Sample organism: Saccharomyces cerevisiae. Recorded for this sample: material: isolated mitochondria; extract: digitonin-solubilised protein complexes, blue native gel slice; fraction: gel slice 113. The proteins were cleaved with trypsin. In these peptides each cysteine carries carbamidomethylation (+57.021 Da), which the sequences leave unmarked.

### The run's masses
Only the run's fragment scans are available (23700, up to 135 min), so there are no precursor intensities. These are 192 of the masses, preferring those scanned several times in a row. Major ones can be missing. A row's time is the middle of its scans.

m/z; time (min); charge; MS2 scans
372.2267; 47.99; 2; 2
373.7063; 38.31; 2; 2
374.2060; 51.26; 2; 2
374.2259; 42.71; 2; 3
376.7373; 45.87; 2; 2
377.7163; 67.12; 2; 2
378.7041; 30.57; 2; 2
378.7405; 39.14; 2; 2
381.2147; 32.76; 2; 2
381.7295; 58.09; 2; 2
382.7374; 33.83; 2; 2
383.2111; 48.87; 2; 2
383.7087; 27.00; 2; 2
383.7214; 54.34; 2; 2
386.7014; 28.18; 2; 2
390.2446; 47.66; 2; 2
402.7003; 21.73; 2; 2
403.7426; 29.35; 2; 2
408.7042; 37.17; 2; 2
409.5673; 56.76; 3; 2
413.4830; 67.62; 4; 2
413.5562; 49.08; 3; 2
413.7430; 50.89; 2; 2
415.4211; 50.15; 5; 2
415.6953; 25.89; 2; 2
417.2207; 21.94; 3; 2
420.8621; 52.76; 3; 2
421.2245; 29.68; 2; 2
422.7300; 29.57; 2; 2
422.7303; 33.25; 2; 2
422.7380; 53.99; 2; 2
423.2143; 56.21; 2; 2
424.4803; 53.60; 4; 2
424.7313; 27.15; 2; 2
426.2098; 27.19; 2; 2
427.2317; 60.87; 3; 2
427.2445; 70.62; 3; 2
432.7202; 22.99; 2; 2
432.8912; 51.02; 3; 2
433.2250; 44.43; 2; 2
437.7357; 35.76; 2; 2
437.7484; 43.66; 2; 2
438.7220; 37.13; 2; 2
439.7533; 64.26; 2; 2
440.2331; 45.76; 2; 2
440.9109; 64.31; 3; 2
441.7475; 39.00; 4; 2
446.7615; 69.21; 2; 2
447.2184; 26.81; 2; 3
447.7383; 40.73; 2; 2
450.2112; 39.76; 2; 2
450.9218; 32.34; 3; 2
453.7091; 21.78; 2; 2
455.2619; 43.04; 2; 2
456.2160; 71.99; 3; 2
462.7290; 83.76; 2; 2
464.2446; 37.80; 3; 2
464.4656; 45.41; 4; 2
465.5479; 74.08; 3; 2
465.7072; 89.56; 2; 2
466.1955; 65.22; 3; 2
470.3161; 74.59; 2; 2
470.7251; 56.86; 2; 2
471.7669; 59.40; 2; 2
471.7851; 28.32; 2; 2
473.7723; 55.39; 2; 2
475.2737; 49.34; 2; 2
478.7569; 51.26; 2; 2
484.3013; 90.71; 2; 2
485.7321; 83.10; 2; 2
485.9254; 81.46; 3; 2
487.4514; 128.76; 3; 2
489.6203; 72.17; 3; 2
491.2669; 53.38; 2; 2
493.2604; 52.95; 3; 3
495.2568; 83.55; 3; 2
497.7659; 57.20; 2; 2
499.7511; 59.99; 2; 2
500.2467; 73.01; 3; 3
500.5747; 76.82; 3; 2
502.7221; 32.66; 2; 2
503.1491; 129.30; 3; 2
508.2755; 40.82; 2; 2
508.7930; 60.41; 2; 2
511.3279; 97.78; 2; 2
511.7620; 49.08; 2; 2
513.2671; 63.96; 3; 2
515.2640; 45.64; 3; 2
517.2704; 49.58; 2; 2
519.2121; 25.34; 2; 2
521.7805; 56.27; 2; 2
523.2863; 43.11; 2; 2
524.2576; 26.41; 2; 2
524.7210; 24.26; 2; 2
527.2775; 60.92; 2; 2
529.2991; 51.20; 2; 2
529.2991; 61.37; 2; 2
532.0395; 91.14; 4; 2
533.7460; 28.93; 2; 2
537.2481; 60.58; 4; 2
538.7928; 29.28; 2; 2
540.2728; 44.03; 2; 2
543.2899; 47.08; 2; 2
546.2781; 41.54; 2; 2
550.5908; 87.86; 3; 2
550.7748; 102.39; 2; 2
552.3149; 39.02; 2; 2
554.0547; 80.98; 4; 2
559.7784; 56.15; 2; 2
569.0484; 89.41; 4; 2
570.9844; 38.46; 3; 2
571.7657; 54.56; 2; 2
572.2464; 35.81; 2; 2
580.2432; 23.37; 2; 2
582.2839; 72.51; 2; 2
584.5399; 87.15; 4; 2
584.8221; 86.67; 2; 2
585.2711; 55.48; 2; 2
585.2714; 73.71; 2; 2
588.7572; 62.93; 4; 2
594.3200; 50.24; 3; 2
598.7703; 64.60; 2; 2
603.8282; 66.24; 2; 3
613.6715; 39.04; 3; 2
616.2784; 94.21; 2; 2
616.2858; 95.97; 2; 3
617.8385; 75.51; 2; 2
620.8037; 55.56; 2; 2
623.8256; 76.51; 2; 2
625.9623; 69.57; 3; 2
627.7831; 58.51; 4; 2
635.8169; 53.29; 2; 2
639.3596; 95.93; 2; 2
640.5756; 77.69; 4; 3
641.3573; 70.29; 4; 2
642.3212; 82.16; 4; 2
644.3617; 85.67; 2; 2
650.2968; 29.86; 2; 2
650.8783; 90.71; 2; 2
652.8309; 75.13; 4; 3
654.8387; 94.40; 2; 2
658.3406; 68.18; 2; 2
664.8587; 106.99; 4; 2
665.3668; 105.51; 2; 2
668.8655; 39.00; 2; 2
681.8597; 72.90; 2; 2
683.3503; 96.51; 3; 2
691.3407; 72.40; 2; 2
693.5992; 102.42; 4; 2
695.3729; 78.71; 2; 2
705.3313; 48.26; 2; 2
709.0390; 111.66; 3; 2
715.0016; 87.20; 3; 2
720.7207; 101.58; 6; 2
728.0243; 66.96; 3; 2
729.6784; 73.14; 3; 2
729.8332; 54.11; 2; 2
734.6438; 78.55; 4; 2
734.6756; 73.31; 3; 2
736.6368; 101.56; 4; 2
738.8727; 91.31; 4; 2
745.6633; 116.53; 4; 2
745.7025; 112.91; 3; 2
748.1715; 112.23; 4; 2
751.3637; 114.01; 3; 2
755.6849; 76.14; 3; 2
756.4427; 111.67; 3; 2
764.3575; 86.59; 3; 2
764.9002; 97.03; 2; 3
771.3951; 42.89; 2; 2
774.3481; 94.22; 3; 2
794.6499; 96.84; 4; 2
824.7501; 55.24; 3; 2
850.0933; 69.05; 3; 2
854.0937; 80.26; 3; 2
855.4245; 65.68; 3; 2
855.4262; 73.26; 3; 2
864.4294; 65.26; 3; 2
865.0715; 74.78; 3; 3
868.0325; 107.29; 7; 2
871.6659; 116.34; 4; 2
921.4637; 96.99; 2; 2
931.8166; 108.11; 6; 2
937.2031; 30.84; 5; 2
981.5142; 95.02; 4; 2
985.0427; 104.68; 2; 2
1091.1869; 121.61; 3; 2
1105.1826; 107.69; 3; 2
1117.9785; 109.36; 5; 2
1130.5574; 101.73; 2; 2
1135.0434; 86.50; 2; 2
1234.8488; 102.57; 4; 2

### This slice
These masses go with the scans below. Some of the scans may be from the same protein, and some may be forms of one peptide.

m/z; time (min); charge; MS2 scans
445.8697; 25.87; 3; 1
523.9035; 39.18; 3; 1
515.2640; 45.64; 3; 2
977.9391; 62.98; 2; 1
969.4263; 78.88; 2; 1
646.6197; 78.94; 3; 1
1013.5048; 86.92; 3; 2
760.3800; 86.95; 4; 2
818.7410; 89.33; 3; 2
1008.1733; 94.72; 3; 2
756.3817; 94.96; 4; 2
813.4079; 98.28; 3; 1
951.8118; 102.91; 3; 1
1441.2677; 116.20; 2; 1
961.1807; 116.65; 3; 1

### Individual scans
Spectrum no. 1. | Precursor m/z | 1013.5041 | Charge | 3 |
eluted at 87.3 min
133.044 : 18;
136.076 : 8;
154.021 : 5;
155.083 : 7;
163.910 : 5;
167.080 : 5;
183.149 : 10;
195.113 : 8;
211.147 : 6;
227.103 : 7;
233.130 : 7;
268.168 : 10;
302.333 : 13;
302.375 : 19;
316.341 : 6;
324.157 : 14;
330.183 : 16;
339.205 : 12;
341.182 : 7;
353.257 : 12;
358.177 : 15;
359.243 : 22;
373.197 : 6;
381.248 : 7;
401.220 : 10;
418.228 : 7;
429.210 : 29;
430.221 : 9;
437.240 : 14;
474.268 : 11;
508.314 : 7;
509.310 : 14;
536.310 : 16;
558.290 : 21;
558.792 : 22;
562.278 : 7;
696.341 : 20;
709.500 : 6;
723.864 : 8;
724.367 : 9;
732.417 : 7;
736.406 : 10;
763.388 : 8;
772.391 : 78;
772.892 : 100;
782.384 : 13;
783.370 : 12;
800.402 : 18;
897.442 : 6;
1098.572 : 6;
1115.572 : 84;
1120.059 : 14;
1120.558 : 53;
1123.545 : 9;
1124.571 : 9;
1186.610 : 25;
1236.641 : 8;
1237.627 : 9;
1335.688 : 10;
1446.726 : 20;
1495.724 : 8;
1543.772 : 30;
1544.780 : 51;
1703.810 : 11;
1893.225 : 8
First choice: LGPLQGSM[Oxidation]PPELVCPPYAPGETKEDIAR
Est. probability: 99%
From: L-lactate dehydrogenase (cytochrome) (CYB2, P00175)
Peak labels:
359.243	y3 +IAR
474.268	y4 +D
1115.572	y10
558.290	y10^2+
1186.610	y11 +A
1446.726	y13 +PY
723.864	y13^2+
1543.772	y14 +P
772.391	y14^2+
1703.810	y15 +C
1120.059	y20^2+
268.168	b3 +LGP
381.248	b4 +L
509.310	b5 +Q
800.402	b8 +GSM[Oxidation]
897.442	b9 +P
1123.545	b11 +PE
1236.641	b12 +L
1335.688	b13 +V
1495.724	b14 +C
763.388	y14-H2O^2+
736.406	b8-CH4SO
782.384	b8-H2O
783.370	b8-NH3
353.257	a4
155.083	internal GP
195.113	internal PP
227.103	internal PE
324.157	internal PPE
339.205	internal PLQ
358.177	internal PPY
437.240	internal PPEL
536.310	internal PPELV
696.341	internal PPELVC
133.044	immonium C(cam)
136.076	immonium Y
558.792	y10^2+ iso1
724.367	y13^2+ iso1
772.892	y14^2+ iso1
1544.780	y14 iso1

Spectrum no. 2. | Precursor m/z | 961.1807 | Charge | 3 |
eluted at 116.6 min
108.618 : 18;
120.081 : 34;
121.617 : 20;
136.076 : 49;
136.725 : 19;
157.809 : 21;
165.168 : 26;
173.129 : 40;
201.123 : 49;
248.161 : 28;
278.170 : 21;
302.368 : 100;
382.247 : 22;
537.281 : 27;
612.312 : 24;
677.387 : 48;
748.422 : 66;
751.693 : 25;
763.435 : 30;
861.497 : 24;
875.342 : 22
First choice: SLLPPLDNIINLYDFEYLASQTLTK
Est. probability: 60%
From: L-lactate dehydrogenase (cytochrome) (CYB2, P00175), if the peptide is right
Peak labels:
248.161	y2 +TK
677.387	y6
748.422	y7 +A
861.497	y8 +L
201.123	b2 +SL
173.129	a2
120.081	immonium F
136.076	immonium Y

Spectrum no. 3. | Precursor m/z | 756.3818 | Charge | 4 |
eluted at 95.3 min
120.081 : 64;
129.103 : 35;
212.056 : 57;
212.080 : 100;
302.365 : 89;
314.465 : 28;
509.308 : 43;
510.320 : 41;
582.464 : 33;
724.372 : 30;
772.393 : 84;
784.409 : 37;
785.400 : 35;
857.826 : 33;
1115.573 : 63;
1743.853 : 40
Compared with scan 1, the neutral mass is about 15.99 Da lighter. The peaks in common include that scan's b5, y10 and y14^2+. Moved by the same mass: scan 1's b8 to 784.409.
First choice: LGPLQGSMPPELVCPPYAPGETKEDIAR
Est. probability: 60%
From: L-lactate dehydrogenase (cytochrome) (CYB2, P00175), if the peptide is right
Peak labels:
1115.573	y10
772.393	y14^2+
509.308	b5
784.409	b8 +GSM

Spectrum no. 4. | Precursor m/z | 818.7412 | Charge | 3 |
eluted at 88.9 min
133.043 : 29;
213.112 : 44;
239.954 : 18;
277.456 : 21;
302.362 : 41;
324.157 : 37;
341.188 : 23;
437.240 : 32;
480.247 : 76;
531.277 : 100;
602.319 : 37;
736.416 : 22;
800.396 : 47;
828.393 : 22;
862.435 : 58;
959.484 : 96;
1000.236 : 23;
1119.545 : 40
Against scan 1, this peptide measures about 584.29 Da lighter. Shared peaks include scan 1's b8. Shifted by that mass, divided by the ion's charge: that scan's y10 to 531.277 (y5 here), y11 to 602.319 (y6 here), y13 to 862.435 (y8 here), y14 to 959.484 (y9 here), y14^2+ to 480.247 (y9^2+ here).
First choice: LGPLQGSM[Oxidation]PPELVCPPYAPGETK
Est. probability: 60%
From: L-lactate dehydrogenase (cytochrome) (CYB2, P00175), if the peptide is right
Peak labels:
531.277	y5
602.319	y6 +A
862.435	y8 +PY
959.484	y9 +P
480.247	y9^2+
800.396	b8
324.157	internal PPE
437.240	internal PPEL
133.043	immonium C(cam)

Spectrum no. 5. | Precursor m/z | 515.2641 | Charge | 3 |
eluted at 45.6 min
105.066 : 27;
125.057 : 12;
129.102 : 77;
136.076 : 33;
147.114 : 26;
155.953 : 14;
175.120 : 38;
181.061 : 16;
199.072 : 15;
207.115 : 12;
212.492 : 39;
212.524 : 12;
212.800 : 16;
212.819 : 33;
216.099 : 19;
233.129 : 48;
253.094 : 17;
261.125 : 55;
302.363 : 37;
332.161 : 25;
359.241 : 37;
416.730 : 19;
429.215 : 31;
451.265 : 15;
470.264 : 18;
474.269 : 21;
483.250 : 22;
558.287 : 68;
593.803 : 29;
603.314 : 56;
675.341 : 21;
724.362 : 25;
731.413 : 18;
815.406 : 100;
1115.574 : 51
Relative to scan 1, the neutral mass is about 1494.72 Da lighter. The peaks in common include that scan's y3, y4, y10 and y10^2+.
First choice: PPYAPGETKEDIAR
Est. probability: 99%
From: L-lactate dehydrogenase (cytochrome) (CYB2, P00175)
Peak labels:
175.120	y1 +R
359.241	y3 +IA
474.269	y4 +D
603.314	y5 +E
731.413	y6 +K
416.730	y7^2+ +T
1115.574	y10 +PGE
558.287	y10^2+
593.803	y11^2+ +A
675.341	y12^2+ +Y
429.215	b4
332.161	internal PYA
136.076	immonium Y

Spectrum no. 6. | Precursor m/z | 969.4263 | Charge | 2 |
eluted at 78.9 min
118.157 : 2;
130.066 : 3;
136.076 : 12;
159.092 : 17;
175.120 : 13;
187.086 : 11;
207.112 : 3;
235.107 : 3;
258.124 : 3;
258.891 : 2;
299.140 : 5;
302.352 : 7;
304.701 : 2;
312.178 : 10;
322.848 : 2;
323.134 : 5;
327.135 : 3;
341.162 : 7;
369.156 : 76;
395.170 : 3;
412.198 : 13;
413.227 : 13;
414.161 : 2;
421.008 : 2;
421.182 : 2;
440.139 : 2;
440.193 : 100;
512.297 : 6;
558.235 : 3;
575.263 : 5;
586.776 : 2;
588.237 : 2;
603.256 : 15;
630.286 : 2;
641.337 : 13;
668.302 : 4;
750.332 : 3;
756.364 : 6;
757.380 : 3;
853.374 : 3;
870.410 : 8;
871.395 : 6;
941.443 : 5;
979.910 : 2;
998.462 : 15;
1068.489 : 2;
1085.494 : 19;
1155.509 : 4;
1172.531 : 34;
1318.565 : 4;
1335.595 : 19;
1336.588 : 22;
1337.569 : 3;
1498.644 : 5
First choice: [Gln->pyro-Glu]-QAWAYYSSGANDEVTHR
Est. probability: 99%
From: L-lactate dehydrogenase (cytochrome) (CYB2, P00175)
Peak labels:
175.120	y1 +R
312.178	y2 +H
413.227	y3 +T
512.297	y4 +V
641.337	y5 +E
756.364	y6 +D
870.410	y7 +N
941.443	y8 +A
998.462	y9 +G
1085.494	y10 +S
1172.531	y11 +S
586.776	y11^2+
1335.595	y12 +Y
668.302	y12^2+
1498.644	y13 +Y
369.156	b3 +[Gln->pyro-Glu]-QAW
440.193	b4 +A
603.256	b5 +Y
853.374	y7-NH3
1155.509	y11-NH3
1318.565	y12-NH3
341.162	a3
412.198	a4
575.263	a5
207.112	internal AY-CO
235.107	internal AY
258.124	internal AW
299.140	internal YY-CO
327.135	internal YY
136.076	immonium Y
159.092	immonium W
1336.588	y12 iso1

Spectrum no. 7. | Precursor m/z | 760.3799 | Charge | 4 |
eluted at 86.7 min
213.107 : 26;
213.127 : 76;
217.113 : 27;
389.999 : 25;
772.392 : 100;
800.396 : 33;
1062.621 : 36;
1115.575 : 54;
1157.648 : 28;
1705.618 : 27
Same neutral mass as scan 1, in a different charge state. Shared peaks include that scan's b8, y10 and y14^2+.
First choice: LGPLQGSM[Oxidation]PPELVCPPYAPGETKEDIAR
Est. probability: 60%
From: L-lactate dehydrogenase (cytochrome) (CYB2, P00175), if the peptide is right
Peak labels:
1115.575	y10
772.392	y14^2+
800.396	b8

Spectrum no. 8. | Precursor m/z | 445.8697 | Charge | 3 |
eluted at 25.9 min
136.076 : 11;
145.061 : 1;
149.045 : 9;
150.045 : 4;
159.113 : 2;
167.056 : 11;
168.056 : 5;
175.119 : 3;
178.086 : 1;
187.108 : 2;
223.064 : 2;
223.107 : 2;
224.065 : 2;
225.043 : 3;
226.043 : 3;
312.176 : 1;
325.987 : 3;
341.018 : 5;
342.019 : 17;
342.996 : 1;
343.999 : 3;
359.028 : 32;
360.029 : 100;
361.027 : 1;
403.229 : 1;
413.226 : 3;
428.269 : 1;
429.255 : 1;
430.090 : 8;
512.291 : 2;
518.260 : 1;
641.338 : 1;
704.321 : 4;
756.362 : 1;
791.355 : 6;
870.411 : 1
Against scan 6, this peptide measures about 602.25 Da lighter. Recurring here: that scan's y1, y2, y3, y4, y5, y6 and y7.
First choice: YSSGANDEVTHR
Est. probability: 90%
From: L-lactate dehydrogenase (cytochrome) (CYB2, P00175)
Peak labels:
175.119	y1 +R
312.176	y2 +H
413.226	y3 +T
512.291	y4 +V
641.338	y5 +E
756.362	y6 +D
870.411	y7 +N
223.107	a2
136.076	immonium Y

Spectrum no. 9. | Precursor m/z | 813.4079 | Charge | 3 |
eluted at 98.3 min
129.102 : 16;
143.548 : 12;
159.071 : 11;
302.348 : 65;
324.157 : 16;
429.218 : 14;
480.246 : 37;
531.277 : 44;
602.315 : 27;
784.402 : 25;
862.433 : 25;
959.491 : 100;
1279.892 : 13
First choice: LGPLQGSMPPELVCPPYAPGETK
Est. probability: 60%
From: L-lactate dehydrogenase (cytochrome) (CYB2, P00175), if the peptide is right
Peak labels:
531.277	y5
602.315	y6 +A
862.433	y8 +PY
959.491	y9 +P
480.246	y9^2+
784.402	b8
129.102	y1-H2O
324.157	internal PPE

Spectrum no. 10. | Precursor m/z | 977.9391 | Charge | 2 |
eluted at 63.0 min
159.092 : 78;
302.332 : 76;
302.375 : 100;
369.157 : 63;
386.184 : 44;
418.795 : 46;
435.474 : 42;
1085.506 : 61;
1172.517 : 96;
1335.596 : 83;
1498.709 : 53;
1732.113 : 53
Relative to scan 6, the neutral mass is about 17.03 Da heavier. Shared peaks include that scan's y10, y11 and y12. Shifted by that mass: that scan's b3 to 386.184.
First choice: QAWAYYSSGANDEVTHR
Est. probability: 90%
From: L-lactate dehydrogenase (cytochrome) (CYB2, P00175)
Peak labels:
1085.506	y10
1172.517	y11 +S
1335.596	y12 +Y
386.184	b3 +QAW
369.157	b3-NH3
159.092	immonium W

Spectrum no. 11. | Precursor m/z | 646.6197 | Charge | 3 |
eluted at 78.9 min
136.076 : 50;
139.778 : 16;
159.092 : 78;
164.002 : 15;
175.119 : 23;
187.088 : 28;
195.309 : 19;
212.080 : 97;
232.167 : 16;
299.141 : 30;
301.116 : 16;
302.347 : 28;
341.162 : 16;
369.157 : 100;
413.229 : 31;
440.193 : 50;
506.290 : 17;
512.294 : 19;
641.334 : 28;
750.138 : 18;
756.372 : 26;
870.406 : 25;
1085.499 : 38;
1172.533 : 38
Same neutral mass as scan 6, at another charge and at about the same time. Shared peaks include that scan's y1, y3, y4, y5, y6, y7, y10 and y11.
First choice: [Gln->pyro-Glu]-QAWAYYSSGANDEVTHR
Est. probability: 99%
From: L-lactate dehydrogenase (cytochrome) (CYB2, P00175)
Peak labels:
175.119	y1 +R
413.229	y3 +TH
512.294	y4 +V
641.334	y5 +E
756.372	y6 +D
870.406	y7 +N
1085.499	y10 +SGA
1172.533	y11 +S
369.157	b3 +[Gln->pyro-Glu]-QAW
440.193	b4 +A
341.162	a3
301.116	internal AND
136.076	immonium Y
159.092	immonium W

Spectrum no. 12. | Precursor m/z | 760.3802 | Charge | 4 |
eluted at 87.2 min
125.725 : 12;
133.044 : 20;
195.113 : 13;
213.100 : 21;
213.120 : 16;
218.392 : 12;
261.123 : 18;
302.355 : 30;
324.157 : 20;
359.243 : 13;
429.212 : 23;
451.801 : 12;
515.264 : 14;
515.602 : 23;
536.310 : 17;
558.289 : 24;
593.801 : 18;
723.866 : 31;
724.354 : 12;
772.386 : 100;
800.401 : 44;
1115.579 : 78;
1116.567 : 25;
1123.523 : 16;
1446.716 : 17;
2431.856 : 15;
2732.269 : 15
Same neutral mass as scan 1, at another charge and at about the same time. Recurring here: that scan's b8, b11, y3, y10, y10^2+, y13, y13^2+ and y14^2+.
First choice: LGPLQGSM[Oxidation]PPELVCPPYAPGETKEDIAR
Est. probability: 90%
From: L-lactate dehydrogenase (cytochrome) (CYB2, P00175)
Peak labels:
359.243	y3 +IAR
1115.579	y10
558.289	y10^2+
593.801	y11^2+ +A
1446.716	y13 +PY
723.866	y13^2+
772.386	y14^2+ +P
515.264	y14^3+
800.401	b8
1123.523	b11 +PPE
195.113	internal PP
261.123	internal PY
324.157	internal PPE
429.212	internal PPYA
536.310	internal PPELV
133.044	immonium C(cam)
515.602	y14^3+ iso1

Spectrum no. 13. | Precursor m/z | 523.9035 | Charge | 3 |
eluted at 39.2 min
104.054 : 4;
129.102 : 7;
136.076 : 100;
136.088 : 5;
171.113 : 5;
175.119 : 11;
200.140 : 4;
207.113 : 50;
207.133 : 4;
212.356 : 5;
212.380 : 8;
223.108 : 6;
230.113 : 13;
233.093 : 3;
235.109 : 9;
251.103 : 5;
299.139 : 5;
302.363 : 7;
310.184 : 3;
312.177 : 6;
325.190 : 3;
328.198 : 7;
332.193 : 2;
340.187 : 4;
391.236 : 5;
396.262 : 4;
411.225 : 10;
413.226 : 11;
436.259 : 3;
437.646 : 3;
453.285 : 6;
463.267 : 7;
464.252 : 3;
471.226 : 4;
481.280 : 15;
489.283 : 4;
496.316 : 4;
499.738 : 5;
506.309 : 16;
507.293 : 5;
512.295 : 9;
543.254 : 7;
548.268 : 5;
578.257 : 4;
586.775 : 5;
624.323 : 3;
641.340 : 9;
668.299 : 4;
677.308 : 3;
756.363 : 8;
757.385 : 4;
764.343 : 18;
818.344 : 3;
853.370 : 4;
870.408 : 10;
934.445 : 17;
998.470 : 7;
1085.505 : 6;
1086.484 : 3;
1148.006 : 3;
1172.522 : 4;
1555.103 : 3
Against scan 8, the neutral mass is about 234.10 Da heavier. Recurring here: scan 8's y1, y2, y3, y4, y5, y6 and y7.
First choice: AYYSSGANDEVTHR
Est. probability: 99%
From: L-lactate dehydrogenase (cytochrome) (CYB2, P00175)
Peak labels:
175.119	y1 +R
312.177	y2 +H
413.226	y3 +T
207.113	y3^2+
512.295	y4 +V
641.340	y5 +E
756.363	y6 +D
870.408	y7 +N
471.226	y8^2+ +A
998.470	y9 +G
499.738	y9^2+
1085.505	y10 +S
543.254	y10^2+
1172.522	y11 +S
586.775	y11^2+
668.299	y12^2+ +Y
235.109	b2 +AY
853.370	y7-NH3
578.257	y11-NH3^2+
223.108	internal YS-CO
233.093	internal YS-H2O
251.103	internal YS
136.076	immonium Y

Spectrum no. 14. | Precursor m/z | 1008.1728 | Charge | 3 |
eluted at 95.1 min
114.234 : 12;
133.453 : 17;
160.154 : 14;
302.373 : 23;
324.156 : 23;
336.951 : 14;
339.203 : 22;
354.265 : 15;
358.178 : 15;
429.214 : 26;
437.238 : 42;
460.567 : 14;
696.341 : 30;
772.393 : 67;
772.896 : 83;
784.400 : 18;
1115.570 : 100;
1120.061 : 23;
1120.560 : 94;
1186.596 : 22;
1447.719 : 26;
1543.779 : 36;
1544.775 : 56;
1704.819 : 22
Compared with scan 1, the neutral mass is about 15.99 Da lighter. The peaks in common include that scan's y10, y11, y14, y14^2+ and y20^2+. Shifted by that mass: scan 1's b8 to 784.400.
First choice: LGPLQGSMPPELVCPPYAPGETKEDIAR
Est. probability: 60%
From: L-lactate dehydrogenase (cytochrome) (CYB2, P00175), if the peptide is right
Peak labels:
1115.570	y10
1186.596	y11 +A
1543.779	y14 +PPY
772.393	y14^2+
1120.061	y20^2+
784.400	b8
324.156	internal PPE
339.203	internal PLQ
358.178	internal PPY
429.214	internal PPYA
437.238	internal PPEL
696.341	internal PPELVC
772.896	y14^2+ iso1
1544.775	y14 iso1

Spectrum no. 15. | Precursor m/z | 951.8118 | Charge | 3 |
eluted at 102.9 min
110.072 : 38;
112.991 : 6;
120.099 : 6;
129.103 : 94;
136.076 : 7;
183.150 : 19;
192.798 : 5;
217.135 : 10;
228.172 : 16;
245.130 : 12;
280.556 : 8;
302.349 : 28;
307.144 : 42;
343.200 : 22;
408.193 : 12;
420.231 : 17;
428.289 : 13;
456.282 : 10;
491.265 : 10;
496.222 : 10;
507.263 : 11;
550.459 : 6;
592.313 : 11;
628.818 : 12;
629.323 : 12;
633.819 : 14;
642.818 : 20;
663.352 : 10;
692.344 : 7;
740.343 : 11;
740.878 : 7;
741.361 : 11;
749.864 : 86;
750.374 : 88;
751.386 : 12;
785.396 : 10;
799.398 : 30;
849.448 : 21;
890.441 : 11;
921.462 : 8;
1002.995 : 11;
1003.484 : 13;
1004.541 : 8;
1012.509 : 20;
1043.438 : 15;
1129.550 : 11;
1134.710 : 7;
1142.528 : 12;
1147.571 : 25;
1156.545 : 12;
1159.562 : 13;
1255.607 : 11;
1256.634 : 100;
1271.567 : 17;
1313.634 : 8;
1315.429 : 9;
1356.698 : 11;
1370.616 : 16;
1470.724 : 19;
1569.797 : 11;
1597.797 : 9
First choice: KVDISTDMLGSHVDVPFYVSATALCK
Est. probability: 99%
From: L-lactate dehydrogenase (cytochrome) (CYB2, P00175)
Peak labels:
307.144	y2 +CK
420.231	y3 +L
491.265	y4 +A
592.313	y5 +T
663.352	y6 +A
750.374	y7 +S
849.448	y8 +V
1012.509	y9 +Y
1256.634	y11 +PF
628.818	y11^2+
1470.724	y13 +DV
1569.797	y14 +V
785.396	y14^2+
1313.634	y24^2+
228.172	b2 +KV
343.200	b3 +D
456.282	b4 +I
890.441	b8
1147.571	b11 +LGS
642.818	b12^2+ +H
692.344	b13^2+ +V
749.864	b14^2+ +D
1597.797	b15 +V
799.398	b15^2+
921.462	b17^2+ +PF
1002.995	b18^2+ +Y
129.103	y1-H2O
1129.550	b11-H2O
633.819	b12-H2O^2+
741.361	b14-NH3^2+
428.289	a4
217.135	internal ML-CO
245.130	internal ML
408.193	internal PFY
507.263	internal VPFY
110.072	immonium H
136.076	immonium Y
629.323	y11^2+ iso1

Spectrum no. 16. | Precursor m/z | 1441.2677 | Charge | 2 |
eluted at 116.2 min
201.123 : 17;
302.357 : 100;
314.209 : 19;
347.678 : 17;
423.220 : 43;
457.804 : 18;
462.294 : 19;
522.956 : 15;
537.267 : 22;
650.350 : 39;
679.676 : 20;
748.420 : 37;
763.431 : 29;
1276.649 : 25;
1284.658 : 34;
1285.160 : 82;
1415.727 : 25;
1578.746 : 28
First choice: SLLPPLDNIINLYDFEYLASQTLTK
Est. probability: 90%
From: L-lactate dehydrogenase (cytochrome) (CYB2, P00175)
Peak labels:
462.294	y4
748.420	y7 +ASQ
1415.727	y12
1578.746	y13 +Y
1284.658	y22^2+
201.123	b2 +SL
314.209	b3 +L
537.267	internal PPLDN
650.350	internal PPLDNI
1285.160	y22^2+ iso1

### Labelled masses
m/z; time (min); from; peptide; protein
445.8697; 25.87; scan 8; YSSGANDEVTHR; CYB2
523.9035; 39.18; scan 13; AYYSSGANDEVTHR; CYB2
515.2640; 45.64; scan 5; PPYAPGETKEDIAR; CYB2
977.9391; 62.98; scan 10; QAWAYYSSGANDEVTHR; CYB2
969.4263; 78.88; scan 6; [Gln->pyro-Glu]-QAWAYYSSGANDEVTHR; CYB2
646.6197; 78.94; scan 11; [Gln->pyro-Glu]-QAWAYYSSGANDEVTHR; CYB2
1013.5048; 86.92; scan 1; LGPLQGSM[Oxidation]PPELVCPPYAPGETKEDIAR; CYB2
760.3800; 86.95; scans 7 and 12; LGPLQGSM[Oxidation]PPELVCPPYAPGETKEDIAR; CYB2
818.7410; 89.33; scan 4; LGPLQGSM[Oxidation]PPELVCPPYAPGETK (uncertain); CYB2, if the peptide is right
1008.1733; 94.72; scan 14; LGPLQGSMPPELVCPPYAPGETKEDIAR (uncertain); CYB2, if the peptide is right
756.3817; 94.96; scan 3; LGPLQGSMPPELVCPPYAPGETKEDIAR (uncertain); CYB2, if the peptide is right
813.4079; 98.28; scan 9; LGPLQGSMPPELVCPPYAPGETK (uncertain); CYB2, if the peptide is right
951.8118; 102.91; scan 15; KVDISTDMLGSHVDVPFYVSATALCK; CYB2
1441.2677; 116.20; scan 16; SLLPPLDNIINLYDFEYLASQTLTK; CYB2
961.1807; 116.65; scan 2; SLLPPLDNIINLYDFEYLASQTLTK (uncertain); CYB2, if the peptide is right

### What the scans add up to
- Scans 1, 5, 6, 8, 10, 11, 12, 13, 15 and 16: 7 peptides of L-lactate dehydrogenase (cytochrome) (CYB2, P00175). These scans cover residues 161-188, 194-235 and 256-281 of its 591 residues. Scans 2, 3, 4, 7, 9 and 14 may belong here too.